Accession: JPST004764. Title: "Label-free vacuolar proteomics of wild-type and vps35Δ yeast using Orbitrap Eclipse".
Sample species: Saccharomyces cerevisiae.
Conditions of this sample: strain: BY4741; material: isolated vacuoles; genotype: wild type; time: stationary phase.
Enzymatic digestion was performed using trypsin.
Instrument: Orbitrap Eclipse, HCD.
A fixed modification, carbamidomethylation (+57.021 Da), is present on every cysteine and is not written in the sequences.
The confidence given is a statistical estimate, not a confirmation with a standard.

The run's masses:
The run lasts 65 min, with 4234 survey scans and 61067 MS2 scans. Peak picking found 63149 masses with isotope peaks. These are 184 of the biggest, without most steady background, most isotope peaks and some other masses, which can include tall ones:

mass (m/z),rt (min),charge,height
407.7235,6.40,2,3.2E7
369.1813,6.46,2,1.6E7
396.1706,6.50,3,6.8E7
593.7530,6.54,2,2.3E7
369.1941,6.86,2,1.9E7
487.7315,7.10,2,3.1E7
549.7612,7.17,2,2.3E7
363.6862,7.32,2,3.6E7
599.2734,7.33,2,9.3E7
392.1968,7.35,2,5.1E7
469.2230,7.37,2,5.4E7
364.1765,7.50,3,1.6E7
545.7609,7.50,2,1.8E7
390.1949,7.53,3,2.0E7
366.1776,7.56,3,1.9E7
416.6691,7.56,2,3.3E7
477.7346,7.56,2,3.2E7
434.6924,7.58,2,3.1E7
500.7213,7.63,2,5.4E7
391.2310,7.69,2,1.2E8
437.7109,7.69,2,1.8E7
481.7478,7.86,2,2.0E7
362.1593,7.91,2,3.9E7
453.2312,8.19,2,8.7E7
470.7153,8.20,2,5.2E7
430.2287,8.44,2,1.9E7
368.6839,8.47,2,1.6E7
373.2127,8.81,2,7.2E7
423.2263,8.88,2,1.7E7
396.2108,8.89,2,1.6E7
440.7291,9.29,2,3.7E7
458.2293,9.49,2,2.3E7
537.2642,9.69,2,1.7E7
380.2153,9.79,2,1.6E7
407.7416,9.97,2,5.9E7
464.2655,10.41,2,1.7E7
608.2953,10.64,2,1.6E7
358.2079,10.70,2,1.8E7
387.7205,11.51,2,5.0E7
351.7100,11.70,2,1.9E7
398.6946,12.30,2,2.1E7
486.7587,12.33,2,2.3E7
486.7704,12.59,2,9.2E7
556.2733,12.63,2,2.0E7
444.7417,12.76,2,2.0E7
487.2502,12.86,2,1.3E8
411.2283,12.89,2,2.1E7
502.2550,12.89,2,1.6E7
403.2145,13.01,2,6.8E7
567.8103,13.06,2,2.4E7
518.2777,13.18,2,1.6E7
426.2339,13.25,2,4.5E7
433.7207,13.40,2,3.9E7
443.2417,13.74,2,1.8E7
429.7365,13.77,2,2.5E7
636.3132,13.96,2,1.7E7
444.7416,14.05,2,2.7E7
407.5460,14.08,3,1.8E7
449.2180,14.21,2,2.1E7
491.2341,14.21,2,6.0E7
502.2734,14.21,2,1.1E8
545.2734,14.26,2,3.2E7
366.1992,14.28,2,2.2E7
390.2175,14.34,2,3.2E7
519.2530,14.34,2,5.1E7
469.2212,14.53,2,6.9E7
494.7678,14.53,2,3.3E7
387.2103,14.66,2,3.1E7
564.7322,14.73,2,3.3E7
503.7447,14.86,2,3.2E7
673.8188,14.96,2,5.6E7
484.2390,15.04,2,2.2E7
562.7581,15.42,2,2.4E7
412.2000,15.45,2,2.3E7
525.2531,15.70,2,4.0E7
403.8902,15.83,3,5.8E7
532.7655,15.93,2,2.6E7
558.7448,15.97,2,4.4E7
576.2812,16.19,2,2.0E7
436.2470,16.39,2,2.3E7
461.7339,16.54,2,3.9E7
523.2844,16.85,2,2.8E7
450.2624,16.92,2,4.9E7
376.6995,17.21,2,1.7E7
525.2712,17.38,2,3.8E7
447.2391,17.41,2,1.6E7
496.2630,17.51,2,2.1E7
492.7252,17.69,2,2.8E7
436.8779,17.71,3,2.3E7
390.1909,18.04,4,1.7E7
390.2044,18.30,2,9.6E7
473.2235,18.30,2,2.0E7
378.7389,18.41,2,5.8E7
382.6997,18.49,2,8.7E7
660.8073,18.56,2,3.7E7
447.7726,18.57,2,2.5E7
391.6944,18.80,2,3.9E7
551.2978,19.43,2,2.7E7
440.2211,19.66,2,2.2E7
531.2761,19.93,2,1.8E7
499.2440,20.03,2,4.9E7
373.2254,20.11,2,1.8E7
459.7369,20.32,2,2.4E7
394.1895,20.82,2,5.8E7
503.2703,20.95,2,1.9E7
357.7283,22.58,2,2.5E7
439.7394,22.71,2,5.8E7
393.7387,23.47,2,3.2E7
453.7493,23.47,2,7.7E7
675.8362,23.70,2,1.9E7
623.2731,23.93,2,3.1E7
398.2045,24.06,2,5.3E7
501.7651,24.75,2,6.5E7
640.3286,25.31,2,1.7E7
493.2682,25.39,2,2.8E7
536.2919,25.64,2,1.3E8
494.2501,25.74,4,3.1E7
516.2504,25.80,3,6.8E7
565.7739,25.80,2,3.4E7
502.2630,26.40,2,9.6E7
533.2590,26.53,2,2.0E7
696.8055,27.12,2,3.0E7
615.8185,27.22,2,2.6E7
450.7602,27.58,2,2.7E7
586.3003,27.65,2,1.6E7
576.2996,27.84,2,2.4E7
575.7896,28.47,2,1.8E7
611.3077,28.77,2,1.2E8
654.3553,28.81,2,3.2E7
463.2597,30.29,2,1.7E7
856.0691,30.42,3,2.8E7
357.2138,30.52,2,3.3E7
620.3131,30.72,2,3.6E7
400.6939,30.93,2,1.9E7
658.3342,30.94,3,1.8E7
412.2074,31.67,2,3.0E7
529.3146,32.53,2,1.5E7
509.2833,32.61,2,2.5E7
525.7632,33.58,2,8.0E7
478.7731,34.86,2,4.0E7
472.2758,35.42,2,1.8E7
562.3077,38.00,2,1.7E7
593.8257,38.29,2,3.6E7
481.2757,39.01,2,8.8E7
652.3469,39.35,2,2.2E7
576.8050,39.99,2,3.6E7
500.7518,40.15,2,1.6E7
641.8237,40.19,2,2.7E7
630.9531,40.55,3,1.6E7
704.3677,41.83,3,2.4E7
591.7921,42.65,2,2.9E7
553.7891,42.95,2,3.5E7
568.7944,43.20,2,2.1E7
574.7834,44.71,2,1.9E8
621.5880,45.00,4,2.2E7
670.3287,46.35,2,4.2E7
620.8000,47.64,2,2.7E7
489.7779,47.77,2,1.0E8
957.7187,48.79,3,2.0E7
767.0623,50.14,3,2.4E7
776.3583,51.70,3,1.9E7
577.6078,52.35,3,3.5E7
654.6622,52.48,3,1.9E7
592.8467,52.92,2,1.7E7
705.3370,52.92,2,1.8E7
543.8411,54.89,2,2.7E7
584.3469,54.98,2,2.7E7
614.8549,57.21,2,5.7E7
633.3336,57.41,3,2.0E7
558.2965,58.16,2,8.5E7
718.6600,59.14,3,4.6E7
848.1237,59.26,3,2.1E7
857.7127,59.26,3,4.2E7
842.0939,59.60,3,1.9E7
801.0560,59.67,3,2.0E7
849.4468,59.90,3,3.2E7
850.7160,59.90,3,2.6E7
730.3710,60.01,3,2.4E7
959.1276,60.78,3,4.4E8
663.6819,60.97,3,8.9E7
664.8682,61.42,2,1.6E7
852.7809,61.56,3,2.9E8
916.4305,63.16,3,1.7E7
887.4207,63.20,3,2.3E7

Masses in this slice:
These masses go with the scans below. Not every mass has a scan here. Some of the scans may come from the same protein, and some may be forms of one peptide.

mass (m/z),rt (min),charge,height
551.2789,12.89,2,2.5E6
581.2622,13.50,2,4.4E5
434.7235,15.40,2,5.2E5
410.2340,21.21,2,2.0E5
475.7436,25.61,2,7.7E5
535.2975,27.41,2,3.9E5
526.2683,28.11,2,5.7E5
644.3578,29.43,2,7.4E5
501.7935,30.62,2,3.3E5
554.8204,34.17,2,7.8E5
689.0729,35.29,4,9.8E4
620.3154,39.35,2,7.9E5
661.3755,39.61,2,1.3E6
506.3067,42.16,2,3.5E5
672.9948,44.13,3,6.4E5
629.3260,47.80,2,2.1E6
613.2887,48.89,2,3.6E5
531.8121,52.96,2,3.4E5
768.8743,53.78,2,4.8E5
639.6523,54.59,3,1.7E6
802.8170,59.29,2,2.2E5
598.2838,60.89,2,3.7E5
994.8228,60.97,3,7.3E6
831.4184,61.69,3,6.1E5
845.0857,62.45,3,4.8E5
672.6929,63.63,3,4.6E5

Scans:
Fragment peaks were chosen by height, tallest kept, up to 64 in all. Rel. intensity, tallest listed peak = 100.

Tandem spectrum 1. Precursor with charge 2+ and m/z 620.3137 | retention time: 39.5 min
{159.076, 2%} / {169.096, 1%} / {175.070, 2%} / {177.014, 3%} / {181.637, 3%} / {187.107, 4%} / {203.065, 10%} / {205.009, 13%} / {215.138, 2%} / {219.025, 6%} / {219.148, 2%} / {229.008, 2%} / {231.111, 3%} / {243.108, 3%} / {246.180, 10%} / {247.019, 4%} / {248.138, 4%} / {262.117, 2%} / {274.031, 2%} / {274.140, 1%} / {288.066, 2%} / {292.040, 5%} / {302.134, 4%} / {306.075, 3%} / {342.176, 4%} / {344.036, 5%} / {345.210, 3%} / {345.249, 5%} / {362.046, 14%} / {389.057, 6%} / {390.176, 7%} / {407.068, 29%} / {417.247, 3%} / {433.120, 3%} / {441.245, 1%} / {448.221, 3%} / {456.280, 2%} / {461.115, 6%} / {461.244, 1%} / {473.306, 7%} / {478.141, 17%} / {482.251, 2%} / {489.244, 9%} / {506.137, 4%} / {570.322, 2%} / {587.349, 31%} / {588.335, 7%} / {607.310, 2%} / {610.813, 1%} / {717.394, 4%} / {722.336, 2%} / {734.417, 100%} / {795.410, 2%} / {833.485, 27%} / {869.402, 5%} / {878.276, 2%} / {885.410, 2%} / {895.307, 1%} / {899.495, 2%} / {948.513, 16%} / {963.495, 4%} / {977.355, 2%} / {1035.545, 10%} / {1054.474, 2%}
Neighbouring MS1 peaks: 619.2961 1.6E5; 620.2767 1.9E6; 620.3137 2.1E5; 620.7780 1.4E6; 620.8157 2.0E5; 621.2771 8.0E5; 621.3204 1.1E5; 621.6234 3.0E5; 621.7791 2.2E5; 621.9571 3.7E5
Identified fragments: nothing assigned
Top hit: unassigned

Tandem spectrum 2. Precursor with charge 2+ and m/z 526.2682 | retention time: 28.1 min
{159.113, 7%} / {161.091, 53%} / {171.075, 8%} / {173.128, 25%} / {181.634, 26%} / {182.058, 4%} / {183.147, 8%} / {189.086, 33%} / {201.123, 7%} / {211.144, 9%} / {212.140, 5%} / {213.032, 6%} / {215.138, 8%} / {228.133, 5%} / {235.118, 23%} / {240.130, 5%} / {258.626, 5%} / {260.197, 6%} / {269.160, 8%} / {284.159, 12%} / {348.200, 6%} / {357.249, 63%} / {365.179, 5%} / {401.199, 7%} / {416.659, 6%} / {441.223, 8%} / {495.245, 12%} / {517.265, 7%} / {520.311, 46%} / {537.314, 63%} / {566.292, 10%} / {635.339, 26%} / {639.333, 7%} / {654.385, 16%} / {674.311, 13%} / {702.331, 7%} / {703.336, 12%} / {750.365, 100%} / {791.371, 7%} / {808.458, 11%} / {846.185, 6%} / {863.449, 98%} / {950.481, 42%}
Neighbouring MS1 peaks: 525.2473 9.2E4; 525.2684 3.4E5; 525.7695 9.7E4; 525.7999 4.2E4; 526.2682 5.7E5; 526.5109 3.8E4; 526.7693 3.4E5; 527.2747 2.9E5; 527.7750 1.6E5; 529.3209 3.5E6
Identified fragments: 260.197 y2; 357.249 y3; 520.311 y4; 635.339 y5; 750.365 y6; 863.449 y7; 950.481 y8; 189.086 b2; 171.075 b2-H2O; 284.159 b3-H2O; 161.091 a2; 517.265 prec-H2O²⁺; 173.128 SL-CO internal; 183.147 PI-CO internal; 201.123 SL internal; 211.144 PI internal
Top hit: TSLDDYPIK, 0.99

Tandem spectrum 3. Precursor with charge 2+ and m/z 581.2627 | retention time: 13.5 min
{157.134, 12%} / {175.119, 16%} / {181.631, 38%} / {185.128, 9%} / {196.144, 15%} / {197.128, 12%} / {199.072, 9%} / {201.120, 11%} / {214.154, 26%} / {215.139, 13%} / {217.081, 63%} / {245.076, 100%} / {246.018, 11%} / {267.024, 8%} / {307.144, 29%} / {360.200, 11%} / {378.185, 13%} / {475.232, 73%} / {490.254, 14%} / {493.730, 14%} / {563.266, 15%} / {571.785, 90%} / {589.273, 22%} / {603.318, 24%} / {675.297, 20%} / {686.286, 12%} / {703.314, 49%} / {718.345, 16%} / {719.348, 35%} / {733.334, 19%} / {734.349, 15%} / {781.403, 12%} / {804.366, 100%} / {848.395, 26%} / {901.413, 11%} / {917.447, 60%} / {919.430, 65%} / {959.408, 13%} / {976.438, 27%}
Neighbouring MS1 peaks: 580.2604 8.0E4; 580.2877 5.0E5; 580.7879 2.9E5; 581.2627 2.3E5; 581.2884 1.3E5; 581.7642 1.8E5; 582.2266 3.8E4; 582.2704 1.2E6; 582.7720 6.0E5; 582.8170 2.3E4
Identified fragments: 307.144 y2; 378.185 y3; 475.232 y4; 589.273 y5; 703.314 y6; 804.366 y7; 917.447 y8; 245.076 b2; 686.286 y6-NH3; 217.081 a2; 197.128 LT-H2O internal; 215.139 LT internal
Top hit: DELTNNPACK, 0.99

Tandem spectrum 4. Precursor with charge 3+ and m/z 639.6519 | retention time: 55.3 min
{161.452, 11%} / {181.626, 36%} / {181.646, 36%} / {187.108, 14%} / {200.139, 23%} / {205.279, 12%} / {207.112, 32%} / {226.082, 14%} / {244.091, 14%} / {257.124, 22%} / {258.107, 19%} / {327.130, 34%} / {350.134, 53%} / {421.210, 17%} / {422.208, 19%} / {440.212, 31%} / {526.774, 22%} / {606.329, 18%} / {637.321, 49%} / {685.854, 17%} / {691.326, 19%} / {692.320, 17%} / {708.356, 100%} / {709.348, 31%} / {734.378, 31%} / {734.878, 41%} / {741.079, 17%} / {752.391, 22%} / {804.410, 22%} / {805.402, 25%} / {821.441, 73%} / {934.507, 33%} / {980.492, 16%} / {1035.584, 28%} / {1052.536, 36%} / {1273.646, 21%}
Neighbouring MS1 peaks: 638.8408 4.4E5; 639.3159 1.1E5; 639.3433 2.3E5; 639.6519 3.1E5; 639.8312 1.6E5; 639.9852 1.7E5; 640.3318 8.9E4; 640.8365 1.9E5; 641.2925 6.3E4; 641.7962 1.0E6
Identified fragments: nothing assigned
Top hit: none found

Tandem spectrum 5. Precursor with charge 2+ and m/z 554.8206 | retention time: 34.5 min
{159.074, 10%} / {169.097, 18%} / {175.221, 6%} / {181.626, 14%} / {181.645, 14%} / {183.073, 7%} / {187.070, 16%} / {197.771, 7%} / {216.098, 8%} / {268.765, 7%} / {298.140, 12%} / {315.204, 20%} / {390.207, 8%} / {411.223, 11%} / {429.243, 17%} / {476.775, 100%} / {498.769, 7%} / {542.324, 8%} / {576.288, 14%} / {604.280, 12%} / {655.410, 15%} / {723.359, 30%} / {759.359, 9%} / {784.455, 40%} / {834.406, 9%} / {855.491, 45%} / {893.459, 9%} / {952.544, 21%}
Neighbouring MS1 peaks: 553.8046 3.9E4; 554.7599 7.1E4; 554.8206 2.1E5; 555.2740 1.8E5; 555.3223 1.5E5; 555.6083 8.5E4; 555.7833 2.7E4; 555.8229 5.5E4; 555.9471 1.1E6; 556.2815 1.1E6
Identified fragments: 315.204 y3; 429.243 y4; 542.324 y5; 655.410 y6; 784.455 y7; 855.491 y8; 952.544 y9; 476.775 y9²⁺; 169.097 PA internal; 298.140 PAE internal; 411.223 PAEL internal
Top hit: GVPAELLNPAK, 0.99

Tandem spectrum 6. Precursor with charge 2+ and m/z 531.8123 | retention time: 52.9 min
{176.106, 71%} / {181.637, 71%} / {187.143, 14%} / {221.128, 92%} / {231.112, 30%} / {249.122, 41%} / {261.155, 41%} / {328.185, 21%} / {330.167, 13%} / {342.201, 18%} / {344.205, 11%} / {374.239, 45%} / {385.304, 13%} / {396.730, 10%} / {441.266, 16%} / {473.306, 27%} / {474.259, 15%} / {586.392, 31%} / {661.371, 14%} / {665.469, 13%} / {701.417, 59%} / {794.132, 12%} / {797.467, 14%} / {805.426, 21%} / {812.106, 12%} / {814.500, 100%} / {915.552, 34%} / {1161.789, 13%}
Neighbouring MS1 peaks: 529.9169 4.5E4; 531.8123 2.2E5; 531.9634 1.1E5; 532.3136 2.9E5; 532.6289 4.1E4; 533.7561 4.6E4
Identified fragments: 261.155 y2; 374.239 y3; 473.306 y4; 586.392 y5; 701.417 y6; 814.500 y7; 915.552 y8; 249.122 b2; 797.467 y7-NH3; 231.112 b2-H2O; 221.128 a2; 328.185 DLV internal; 330.167 TLD internal; 342.201 LDL internal; 441.266 LDLV internal
Top hit: FTLDLVLNK, 0.99

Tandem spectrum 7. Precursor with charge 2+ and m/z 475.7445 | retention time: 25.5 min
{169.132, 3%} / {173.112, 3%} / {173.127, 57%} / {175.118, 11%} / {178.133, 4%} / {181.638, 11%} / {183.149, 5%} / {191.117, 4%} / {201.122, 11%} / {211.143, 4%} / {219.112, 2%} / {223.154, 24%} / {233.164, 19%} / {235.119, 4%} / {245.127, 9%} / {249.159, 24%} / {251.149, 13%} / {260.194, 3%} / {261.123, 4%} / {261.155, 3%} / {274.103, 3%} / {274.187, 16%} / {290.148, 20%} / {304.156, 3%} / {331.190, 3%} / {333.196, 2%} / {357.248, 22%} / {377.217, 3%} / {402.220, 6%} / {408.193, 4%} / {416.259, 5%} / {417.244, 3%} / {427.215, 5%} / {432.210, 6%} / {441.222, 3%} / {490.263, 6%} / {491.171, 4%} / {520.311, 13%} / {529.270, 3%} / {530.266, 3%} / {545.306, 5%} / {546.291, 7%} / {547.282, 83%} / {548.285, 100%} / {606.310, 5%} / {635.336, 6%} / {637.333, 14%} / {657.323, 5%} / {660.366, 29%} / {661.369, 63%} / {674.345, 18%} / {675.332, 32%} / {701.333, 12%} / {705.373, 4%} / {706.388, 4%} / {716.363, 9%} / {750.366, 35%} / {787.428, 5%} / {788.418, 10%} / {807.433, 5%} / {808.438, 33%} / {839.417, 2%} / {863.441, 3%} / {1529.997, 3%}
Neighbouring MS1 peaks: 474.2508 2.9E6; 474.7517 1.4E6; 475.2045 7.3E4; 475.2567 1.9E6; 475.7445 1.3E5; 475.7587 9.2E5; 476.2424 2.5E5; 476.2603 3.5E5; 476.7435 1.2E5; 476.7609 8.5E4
Against scan 2, the neutral mass is about 101.05 Da lighter. Recurring here: that scan's y2, y3, y4, y5, y6 and y7.
Identified fragments: 260.194 y2; 357.248 y3; 520.311 y4; 635.336 y5; 750.366 y6; 863.441 y7; 201.122 b2; 173.127 a2
Top hit: SLDDYPIK, 0.95

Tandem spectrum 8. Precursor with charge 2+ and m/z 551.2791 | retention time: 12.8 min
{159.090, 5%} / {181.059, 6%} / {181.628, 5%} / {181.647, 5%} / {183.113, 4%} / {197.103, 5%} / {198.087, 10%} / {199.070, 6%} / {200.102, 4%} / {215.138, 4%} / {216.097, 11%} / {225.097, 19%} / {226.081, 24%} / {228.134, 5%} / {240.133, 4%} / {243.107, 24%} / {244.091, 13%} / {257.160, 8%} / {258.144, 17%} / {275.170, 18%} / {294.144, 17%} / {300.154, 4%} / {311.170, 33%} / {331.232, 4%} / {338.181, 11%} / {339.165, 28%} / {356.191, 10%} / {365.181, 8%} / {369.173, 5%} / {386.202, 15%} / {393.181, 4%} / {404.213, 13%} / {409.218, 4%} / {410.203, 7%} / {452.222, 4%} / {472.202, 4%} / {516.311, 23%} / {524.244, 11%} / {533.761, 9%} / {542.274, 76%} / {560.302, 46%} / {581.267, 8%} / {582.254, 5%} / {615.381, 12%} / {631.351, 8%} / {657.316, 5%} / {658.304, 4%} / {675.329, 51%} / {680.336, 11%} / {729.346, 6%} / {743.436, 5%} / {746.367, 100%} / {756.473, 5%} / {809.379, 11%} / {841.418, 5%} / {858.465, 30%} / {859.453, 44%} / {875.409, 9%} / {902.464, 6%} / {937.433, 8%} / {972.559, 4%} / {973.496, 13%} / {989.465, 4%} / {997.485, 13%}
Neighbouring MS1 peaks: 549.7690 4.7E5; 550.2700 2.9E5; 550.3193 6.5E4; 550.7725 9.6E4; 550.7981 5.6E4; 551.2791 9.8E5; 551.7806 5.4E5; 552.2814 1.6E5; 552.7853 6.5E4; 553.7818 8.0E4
Identified fragments: 331.232 y3; 516.311 y5; 615.381 y6; 743.436 y7; 858.465 y8; 244.091 b2; 226.081 b2-H2O; 937.433 b9-H2O; 216.097 a2; 542.274 prec-H2O²⁺; 356.191 VGQA internal; 472.202 EDQV internal
Top hit: NEDQVGQAIK, 0.99

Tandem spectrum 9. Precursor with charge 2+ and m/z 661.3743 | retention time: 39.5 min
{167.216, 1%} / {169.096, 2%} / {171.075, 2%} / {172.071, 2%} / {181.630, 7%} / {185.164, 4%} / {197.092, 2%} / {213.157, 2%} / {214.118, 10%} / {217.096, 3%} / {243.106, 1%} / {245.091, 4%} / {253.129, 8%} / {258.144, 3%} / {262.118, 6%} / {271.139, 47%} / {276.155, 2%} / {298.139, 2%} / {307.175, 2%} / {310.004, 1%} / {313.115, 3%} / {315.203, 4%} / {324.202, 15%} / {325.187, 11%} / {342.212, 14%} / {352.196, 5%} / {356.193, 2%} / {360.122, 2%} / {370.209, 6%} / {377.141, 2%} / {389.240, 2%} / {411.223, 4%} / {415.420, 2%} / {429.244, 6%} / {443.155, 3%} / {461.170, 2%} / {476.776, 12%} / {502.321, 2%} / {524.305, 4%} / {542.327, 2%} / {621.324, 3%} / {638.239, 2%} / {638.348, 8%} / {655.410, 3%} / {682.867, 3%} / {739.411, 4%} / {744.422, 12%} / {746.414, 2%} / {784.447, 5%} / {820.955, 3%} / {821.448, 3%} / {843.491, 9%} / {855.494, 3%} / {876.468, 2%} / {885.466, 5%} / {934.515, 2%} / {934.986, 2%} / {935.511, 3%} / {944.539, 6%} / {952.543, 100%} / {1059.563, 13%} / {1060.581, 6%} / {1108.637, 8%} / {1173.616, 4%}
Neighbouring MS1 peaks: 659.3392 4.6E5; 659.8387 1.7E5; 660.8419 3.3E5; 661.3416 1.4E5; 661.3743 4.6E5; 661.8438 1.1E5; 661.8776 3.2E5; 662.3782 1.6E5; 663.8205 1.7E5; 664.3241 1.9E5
Compared with scan 5, this peptide measures about 213.11 Da heavier. The peaks in common include that scan's y3, y4, y5, y6, y7, y8, y9 and y9²⁺.
Identified fragments: 315.203 y3; 429.244 y4; 542.327 y5; 655.410 y6; 784.447 y7; 855.494 y8; 952.543 y9; 476.776 y9²⁺; 1108.637 y11; 214.118 b2; 271.139 b3; 370.209 b4; 935.511 y9-NH3; 197.092 b2-NH3; 253.129 b3-H2O; 352.196 b4-H2O; 342.212 a4; 169.096 PA internal; 172.071 NG internal; 298.139 PAE internal; 325.187 LNP internal; 411.223 PAEL internal; 524.305 PAELL internal; 638.348 PAELLN internal
Top hit: VNGVPAELLNPAK, 0.99
Likely also present: FNDTVNQLLEK, charge 2, m/z 660.84; its peaks: 262.118 b2; 276.155 y2; 377.141 b3; 389.240 y3; 502.321 y4; 744.422 y6; 843.491 y7; 944.539 y8; 1059.563 y9; 1173.616 y10

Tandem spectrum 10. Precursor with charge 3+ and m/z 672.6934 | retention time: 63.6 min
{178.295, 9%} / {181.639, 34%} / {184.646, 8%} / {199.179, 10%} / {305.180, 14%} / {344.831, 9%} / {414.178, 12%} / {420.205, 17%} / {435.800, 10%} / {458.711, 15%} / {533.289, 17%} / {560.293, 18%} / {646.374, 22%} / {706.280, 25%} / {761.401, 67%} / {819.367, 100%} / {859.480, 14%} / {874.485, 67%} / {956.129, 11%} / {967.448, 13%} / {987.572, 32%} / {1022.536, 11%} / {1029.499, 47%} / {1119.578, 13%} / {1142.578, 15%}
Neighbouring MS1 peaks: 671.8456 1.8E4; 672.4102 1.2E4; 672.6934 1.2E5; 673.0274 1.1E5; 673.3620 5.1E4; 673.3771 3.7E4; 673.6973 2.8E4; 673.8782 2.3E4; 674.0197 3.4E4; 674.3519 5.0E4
Identified fragments: 305.180 y3; 420.205 y4; 533.289 y5; 646.374 y6; 761.401 y7; 874.485 y8; 987.572 y9; 414.178 b3; 706.280 b5; 819.367 b6; 458.711 b7²⁺; 1029.499 b8; 1142.578 b9
Top hit: FHEEYLPLIIDIIDSAK, 0.99

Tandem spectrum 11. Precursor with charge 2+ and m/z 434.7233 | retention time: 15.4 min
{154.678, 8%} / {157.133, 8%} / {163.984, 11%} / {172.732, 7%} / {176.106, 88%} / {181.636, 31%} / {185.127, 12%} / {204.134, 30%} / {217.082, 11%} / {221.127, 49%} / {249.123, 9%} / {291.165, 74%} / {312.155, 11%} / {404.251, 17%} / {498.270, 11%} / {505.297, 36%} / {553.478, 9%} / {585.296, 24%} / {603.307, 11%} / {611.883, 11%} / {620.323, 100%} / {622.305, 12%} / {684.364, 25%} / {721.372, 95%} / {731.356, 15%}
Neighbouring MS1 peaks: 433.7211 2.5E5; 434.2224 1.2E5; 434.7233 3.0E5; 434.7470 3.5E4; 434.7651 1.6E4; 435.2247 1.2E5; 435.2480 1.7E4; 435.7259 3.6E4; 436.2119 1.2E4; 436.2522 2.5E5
Identified fragments: 204.134 y2; 291.165 y3; 404.251 y4; 505.297 y5; 620.323 y6; 721.372 y7; 249.123 b2; 221.127 a2; 217.082 TD internal
Top hit: FTDTLSGK, 0.99

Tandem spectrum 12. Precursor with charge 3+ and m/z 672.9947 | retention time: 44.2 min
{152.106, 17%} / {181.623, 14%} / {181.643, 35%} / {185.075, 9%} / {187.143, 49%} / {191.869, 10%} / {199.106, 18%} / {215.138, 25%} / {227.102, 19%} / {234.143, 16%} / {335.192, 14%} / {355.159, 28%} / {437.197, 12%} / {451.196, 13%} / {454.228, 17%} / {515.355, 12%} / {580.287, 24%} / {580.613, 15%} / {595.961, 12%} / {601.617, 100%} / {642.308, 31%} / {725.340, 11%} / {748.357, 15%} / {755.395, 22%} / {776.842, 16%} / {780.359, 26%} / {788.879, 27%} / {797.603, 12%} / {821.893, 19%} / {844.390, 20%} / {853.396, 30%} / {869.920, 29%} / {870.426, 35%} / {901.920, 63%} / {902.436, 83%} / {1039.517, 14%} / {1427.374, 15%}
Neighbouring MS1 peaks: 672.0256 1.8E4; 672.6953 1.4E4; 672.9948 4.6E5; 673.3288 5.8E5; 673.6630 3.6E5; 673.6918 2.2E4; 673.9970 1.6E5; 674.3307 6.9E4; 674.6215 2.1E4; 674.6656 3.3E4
Identified fragments: 234.143 y2; 335.192 y3; 642.308 y6; 755.395 y7; 1039.517 y9; 788.879 y13²⁺; 853.396 y14²⁺; 901.920 y15²⁺; 601.617 y15³⁺; 215.138 b2; 780.359 y13-NH3²⁺; 844.390 y14-H2O²⁺; 869.920 y15-CH4SO²⁺; 187.143 a2; 355.159 PEQ internal; 454.228 PEQV internal; 870.426 y15-CH4SO²⁺ M+1
Top hit: LTPEQVM[Oxidation]YHFISGYTSK, 0.99

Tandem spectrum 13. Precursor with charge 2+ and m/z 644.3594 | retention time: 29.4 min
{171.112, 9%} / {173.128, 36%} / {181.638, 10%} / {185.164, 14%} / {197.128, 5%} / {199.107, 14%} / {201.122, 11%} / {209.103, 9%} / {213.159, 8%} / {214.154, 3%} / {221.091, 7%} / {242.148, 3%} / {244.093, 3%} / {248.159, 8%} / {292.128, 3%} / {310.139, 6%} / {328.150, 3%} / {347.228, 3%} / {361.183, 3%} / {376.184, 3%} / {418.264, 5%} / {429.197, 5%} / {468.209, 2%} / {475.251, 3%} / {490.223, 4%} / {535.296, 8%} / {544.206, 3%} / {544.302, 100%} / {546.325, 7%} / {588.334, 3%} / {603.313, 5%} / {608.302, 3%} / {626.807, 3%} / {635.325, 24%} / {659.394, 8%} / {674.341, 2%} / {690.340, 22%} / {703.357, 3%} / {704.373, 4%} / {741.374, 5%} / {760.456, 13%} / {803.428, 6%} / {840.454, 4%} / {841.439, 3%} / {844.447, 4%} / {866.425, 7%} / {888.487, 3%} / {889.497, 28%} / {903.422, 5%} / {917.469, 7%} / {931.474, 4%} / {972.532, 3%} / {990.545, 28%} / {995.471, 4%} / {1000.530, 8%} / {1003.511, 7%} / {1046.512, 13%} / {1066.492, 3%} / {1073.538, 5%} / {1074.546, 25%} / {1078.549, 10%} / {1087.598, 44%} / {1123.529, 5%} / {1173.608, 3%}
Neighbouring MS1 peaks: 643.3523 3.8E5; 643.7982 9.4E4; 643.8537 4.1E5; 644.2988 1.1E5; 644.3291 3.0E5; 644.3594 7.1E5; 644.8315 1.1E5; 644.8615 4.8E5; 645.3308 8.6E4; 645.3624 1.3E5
Identified fragments: 248.159 y2; 347.228 y3; 418.264 y4; 546.325 y5; 760.456 y7; 889.497 y8; 990.545 y9; 1087.598 y10; 544.302 y10²⁺; 201.122 b2; 972.532 y9-H2O; 535.296 y10-H2O²⁺; 173.128 a2; 171.112 AV internal; 197.128 VP internal; 199.107 PT internal; 214.154 LQ-CO internal; 242.148 LQ internal; 310.139 PTE-H2O internal; 328.150 PTE internal; 429.197 PTET internal
Top hit: TVPTETLQAVTK, 0.99

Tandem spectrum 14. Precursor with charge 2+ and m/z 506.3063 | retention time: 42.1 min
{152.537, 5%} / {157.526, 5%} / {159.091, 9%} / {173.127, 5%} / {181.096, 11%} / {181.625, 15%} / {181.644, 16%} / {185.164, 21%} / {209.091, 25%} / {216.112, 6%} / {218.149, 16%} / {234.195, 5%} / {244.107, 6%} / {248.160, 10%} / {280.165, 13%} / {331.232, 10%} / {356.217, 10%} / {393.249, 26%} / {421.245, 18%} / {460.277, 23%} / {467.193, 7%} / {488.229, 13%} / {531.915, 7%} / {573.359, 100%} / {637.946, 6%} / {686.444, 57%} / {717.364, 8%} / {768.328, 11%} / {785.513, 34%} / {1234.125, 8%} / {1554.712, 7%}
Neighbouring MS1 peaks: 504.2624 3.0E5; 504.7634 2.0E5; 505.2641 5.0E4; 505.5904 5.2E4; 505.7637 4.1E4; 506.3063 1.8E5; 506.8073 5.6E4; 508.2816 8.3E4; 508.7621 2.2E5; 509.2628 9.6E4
Identified fragments: 218.149 y2; 331.232 y3; 460.277 y4; 573.359 y5; 686.444 y6; 785.513 y7; 209.091 b2-H2O; 421.245 b4-H2O; 356.217 ILE internal
Top hit: EPVILEIAK, 0.99

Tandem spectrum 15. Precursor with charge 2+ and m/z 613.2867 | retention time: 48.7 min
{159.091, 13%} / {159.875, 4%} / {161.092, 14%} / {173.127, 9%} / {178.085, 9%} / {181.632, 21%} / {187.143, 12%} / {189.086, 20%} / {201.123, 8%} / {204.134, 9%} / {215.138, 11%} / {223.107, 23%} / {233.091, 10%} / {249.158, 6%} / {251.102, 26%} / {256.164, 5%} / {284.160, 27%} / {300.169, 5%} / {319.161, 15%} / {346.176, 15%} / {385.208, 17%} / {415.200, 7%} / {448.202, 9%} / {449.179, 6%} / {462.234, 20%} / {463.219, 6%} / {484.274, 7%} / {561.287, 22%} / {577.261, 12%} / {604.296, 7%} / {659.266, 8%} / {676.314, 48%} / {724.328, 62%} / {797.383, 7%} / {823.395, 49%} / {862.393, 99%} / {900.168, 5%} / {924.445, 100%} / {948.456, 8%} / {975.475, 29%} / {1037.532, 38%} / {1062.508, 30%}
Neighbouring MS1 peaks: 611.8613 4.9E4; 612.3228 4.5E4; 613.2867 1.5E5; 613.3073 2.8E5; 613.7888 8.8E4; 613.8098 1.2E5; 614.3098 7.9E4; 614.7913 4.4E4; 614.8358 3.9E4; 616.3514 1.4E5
Identified fragments: 204.134 y2; 319.161 y3; 448.202 y4; 561.287 y5; 676.314 y6; 862.393 y7; 975.475 y8; 1062.508 y9; 251.102 b2; 233.091 b2-H2O; 346.176 b3-H2O; 223.107 a2; 173.127 SI-CO internal; 201.123 SI internal; 300.169 IW internal; 415.200 IWD internal; 159.091 W immonium
Top hit: YSIWDIEDGK, 0.99
Likely also present: STITVFDWEK, charge 2, m/z 613.31; its peaks: 189.086 b2; 462.234 y3; 577.261 y4; 724.328 y5; 823.395 y6; 924.445 y7; 1037.532 y8

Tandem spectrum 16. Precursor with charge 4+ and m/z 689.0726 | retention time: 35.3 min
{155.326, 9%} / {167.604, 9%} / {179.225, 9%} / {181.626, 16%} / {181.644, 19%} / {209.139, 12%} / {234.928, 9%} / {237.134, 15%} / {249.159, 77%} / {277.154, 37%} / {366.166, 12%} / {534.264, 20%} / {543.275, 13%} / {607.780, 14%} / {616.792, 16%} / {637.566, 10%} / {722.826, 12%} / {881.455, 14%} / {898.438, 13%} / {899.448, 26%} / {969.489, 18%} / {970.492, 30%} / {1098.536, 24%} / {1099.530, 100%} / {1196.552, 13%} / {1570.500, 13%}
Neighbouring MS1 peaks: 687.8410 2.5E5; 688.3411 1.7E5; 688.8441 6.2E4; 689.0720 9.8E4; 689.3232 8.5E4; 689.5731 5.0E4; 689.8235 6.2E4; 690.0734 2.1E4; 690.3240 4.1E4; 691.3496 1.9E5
Identified fragments: 1196.552 y11; 237.134 b2; 543.275 b10²⁺; 616.792 b11²⁺; 722.826 b13²⁺; 534.264 b10-H2O²⁺; 209.139 a2
Top hit: HVPLHDLDGTM[Oxidation]PDLSSESGQM[Oxidation]VIDK, 0.60

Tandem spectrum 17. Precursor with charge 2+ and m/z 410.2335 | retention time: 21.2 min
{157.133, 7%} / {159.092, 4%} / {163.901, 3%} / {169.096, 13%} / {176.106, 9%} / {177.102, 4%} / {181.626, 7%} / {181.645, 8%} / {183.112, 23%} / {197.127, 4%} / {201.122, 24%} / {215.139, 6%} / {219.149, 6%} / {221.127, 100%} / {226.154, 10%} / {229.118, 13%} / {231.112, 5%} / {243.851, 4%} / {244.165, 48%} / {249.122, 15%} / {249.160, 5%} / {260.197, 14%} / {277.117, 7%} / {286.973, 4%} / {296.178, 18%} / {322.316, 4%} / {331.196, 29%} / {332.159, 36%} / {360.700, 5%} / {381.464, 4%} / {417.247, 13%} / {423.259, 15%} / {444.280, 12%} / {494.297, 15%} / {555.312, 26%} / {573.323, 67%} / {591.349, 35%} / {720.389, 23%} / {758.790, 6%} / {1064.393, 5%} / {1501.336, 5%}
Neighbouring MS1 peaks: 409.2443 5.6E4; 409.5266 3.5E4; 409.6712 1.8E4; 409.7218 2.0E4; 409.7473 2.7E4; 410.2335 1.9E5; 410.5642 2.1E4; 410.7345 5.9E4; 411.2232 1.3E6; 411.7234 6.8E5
Identified fragments: 260.197 y2; 423.259 y3; 494.297 y4; 591.349 y5; 296.178 y5²⁺; 229.118 b2; 201.122 a2; 332.159 PAY internal
Top hit: LDPAYIK, 0.90

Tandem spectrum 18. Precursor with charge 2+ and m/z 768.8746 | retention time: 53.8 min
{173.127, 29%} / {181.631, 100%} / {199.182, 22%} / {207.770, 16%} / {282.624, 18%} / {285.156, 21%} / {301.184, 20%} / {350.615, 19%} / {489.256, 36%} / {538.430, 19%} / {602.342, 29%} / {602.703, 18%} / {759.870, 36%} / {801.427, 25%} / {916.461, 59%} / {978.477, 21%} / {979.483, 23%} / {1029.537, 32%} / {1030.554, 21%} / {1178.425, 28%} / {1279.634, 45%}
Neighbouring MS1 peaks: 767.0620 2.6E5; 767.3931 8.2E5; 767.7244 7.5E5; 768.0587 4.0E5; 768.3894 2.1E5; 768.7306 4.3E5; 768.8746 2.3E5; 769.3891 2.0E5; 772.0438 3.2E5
Identified fragments: 489.256 y4; 602.342 y5; 801.427 y7; 916.461 y8; 1029.537 y9; 1279.634 y11; 759.870 prec-H2O²⁺
Top hit: QESYLDQAIGWAR, 0.99

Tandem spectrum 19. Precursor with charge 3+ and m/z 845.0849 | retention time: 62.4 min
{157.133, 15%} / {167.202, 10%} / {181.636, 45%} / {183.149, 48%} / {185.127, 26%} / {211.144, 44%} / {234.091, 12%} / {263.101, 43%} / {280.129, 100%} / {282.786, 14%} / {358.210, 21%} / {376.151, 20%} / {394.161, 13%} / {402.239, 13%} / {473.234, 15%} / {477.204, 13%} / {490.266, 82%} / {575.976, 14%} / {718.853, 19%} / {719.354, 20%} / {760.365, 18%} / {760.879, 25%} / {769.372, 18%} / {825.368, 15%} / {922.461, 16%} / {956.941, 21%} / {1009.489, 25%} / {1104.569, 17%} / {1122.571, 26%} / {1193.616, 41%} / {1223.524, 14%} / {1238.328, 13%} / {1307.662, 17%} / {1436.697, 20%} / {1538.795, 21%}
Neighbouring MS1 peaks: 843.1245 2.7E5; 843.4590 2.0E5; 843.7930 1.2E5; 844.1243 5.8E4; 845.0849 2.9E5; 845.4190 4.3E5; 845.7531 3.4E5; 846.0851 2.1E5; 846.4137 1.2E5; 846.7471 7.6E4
Identified fragments: 280.129 y2; 490.266 y4; 185.127 b2; 922.461 b9; 1009.489 b10; 1122.571 b11; 1193.616 b12; 1307.662 b13; 1436.697 b14; 718.853 b14²⁺; 769.372 b15²⁺; 263.101 y2-NH3; 473.234 y4-NH3; 1104.569 b11-H2O; 760.365 b15-H2O²⁺; 956.941 b18-H2O²⁺; 157.133 a2; 183.149 LP-CO internal; 211.144 LP internal; 358.210 PIF internal; 376.151 ETY-H2O internal; 394.161 ETY internal; 719.354 b14²⁺ M+1
Top hit: AILDSIHDGSLANETYETLPIFN, 0.90

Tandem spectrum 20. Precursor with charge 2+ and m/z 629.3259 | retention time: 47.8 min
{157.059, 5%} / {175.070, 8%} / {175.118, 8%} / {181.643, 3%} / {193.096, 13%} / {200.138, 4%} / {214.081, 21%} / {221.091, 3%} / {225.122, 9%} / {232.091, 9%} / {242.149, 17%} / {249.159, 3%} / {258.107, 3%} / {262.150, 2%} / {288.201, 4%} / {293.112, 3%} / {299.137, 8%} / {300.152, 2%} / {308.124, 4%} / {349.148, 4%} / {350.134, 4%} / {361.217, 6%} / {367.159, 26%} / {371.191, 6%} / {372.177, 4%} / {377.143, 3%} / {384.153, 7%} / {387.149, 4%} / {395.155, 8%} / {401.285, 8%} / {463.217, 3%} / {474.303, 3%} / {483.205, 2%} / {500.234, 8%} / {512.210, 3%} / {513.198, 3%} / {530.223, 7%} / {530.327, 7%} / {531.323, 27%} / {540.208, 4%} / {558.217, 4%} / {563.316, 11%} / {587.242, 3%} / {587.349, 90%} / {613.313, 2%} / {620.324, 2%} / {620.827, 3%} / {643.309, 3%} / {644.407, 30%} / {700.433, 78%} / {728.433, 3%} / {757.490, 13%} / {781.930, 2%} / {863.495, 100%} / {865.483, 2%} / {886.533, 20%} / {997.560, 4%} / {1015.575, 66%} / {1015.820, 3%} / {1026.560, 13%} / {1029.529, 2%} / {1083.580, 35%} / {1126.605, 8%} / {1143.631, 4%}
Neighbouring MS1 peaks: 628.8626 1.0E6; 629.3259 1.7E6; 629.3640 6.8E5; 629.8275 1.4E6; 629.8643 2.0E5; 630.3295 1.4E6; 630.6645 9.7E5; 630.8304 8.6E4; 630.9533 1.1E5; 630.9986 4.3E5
Identified fragments: 175.118 y1; 288.201 y2; 401.285 y3; 530.327 y4; 587.349 y5; 700.433 y6; 863.495 y7; 1026.560 y8; 1083.580 y9; 175.070 b2; 232.091 b3; 395.155 b4; 558.217 b5; 157.059 b2-H2O; 214.081 b3-H2O; 377.143 b4-H2O; 540.208 b5-H2O; 367.159 a4; 530.223 a5; 620.324 prec-H2O²⁺; 193.096 GY-CO internal; 221.091 GY internal; 300.152 LGE internal; 308.124 SGY internal; 384.153 GYY internal; 463.217 YLGE internal; 620.827 prec-H2O²⁺ M+1
Top hit: SSGYYLGEILR, 0.99

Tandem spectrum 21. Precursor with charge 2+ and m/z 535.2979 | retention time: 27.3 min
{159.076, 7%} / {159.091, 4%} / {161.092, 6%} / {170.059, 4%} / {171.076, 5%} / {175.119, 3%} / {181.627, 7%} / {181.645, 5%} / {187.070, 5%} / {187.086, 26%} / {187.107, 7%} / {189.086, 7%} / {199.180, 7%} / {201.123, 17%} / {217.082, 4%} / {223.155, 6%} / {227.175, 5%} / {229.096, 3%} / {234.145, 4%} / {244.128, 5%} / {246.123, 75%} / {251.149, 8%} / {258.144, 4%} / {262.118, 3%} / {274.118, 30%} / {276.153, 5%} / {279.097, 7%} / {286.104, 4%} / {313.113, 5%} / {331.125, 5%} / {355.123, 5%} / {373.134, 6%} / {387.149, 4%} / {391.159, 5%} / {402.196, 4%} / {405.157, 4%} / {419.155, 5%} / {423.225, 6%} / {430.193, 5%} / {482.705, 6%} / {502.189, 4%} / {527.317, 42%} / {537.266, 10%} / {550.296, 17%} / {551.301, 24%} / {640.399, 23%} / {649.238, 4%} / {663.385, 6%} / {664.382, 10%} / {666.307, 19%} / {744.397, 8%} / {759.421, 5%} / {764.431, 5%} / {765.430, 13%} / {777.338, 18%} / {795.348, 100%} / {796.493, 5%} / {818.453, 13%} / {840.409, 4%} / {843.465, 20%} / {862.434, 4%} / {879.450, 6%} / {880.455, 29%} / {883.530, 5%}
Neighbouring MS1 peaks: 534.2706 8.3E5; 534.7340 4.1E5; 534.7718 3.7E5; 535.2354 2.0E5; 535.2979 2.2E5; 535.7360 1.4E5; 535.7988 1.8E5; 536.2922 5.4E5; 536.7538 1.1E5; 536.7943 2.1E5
Identified fragments: 234.145 y2; 527.317 y5; 640.399 y6; 796.493 y8; 883.530 y9; 187.070 b2; 331.125 b4; 430.193 b5; 313.113 b4-H2O; 818.453 b9-H2O; 159.076 a2; 402.196 a5
Top hit: DASGVLPPVSK, 0.99

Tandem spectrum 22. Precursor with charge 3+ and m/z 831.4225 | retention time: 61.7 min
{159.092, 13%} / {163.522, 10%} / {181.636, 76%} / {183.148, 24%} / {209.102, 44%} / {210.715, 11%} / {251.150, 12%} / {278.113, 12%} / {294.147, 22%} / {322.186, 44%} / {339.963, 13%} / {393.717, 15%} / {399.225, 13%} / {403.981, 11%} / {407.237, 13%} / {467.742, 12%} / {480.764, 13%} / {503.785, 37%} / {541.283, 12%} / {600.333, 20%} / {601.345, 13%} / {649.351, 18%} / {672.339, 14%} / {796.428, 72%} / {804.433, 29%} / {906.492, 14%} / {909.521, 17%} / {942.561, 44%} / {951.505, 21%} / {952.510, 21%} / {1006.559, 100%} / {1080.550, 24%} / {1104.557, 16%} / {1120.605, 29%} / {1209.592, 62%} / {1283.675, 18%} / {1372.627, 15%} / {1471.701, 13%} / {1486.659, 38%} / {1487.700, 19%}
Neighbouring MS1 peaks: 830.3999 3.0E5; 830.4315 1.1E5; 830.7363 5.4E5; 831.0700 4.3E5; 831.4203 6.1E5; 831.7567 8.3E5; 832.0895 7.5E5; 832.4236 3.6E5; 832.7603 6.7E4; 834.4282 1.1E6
Identified fragments: 294.147 y2; 407.237 y3; 649.351 y5; 796.428 y6; 909.521 y7; 1006.559 y8; 503.785 y8²⁺; 1120.605 y9; 1283.675 y10; 209.102 b2; 322.186 b3; 804.433 b8; 951.505 b9; 1080.550 b10; 1209.592 b11; 1372.627 b12; 942.561 y8-CH4SO; 393.717 b8-H2O²⁺; 467.742 b9-NH3²⁺; 251.150 HL internal; 278.113 YN internal; 952.510 b9 M+1
Top hit: AHLPLNTGFEEYNPIFELIM[Oxidation]K, 0.99

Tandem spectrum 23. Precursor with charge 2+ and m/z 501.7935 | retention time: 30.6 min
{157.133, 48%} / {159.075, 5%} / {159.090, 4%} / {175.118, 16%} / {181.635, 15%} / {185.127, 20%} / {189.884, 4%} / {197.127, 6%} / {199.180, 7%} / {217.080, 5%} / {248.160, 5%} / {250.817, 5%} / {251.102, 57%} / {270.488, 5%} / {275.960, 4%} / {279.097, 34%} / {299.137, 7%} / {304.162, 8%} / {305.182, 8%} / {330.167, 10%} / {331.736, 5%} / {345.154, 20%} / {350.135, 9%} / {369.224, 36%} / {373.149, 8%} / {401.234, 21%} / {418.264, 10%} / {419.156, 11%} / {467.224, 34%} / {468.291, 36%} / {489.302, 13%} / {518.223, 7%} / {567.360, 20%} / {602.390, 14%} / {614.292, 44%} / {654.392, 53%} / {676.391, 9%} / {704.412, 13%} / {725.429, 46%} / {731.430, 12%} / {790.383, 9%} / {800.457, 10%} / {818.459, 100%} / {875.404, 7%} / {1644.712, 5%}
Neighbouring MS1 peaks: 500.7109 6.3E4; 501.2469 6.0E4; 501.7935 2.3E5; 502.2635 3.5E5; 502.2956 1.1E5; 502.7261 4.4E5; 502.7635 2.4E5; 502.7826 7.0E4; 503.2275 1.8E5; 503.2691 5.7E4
Identified fragments: 248.160 y2; 305.182 y3; 418.264 y4; 489.302 y5; 602.390 y6; 731.430 y7; 818.459 y8; 185.127 b2; 401.234 y4-NH3; 800.457 y8-H2O; 157.133 a2; 330.167 LSE internal
Top hit: ALSELALGTK, 0.99

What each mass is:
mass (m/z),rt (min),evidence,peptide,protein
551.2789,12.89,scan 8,NEDQVGQAIK,GCY1
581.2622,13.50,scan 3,DELTNNPACK,ADK1
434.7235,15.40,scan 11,FTDTLSGK,MNN5
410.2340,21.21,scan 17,LDPAYIK,GCY1
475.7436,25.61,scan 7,SLDDYPIK,HXK2
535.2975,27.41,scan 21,DASGVLPPVSK,PCK1
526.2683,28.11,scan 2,TSLDDYPIK,HXK2
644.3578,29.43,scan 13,TVPTETLQAVTK,HXK2
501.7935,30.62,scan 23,ALSELALGTK,KAP123
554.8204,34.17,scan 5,GVPAELLNPAK,PCK1
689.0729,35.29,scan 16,HVPLHDLDGTM[Oxidation]PDLSSESGQM[Oxidation]VIDK (uncertain),"MNN5, if the peptide is right"
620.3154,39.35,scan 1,no label,-
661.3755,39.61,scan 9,VNGVPAELLNPAK,PCK1
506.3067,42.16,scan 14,EPVILEIAK,GCY1
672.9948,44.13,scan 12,LTPEQVM[Oxidation]YHFISGYTSK,PCK1
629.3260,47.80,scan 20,SSGYYLGEILR,HXK2
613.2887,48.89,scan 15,YSIWDIEDGK,SPC3
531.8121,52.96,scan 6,FTLDLVLNK,AAP1
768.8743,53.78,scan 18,QESYLDQAIGWAR,EXG1
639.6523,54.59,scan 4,no label,-
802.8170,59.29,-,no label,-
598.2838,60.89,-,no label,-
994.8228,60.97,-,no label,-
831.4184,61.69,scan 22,AHLPLNTGFEEYNPIFELIM[Oxidation]K,KAP123
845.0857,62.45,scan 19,AILDSIHDGSLANETYETLPIFN,PCK1
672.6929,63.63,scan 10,FHEEYLPLIIDIIDSAK,KAP123

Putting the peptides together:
- Scans 2, 7, 13 and 20: 4 peptides of Hexokinase-2 (HXK2, P04807). These scans cover residues 35-46, 305-315 and 444-452 of its 486 residues.
- Scans 5, 9, 12, 19 and 21: 5 peptides of Phosphoenolpyruvate carboxykinase (ATP) (PCK1, P10963). These scans cover residues 366-393, 465-487 and 494-506 of its 549 residues.
- Scans 8, 14 and 17: 3 peptides of Glycerol 2-dehydrogenase (NADP(+)) (GCY1, P14065). These scans cover residues 58-67, 117-123 and 232-240 of its 312 residues.
- Scans 10, 22 and 23: 3 peptides of Importin subunit beta-4 (KAP123, P40069). These scans cover residues 435-451, 672-681 and 1007-1027 of its 1113 residues.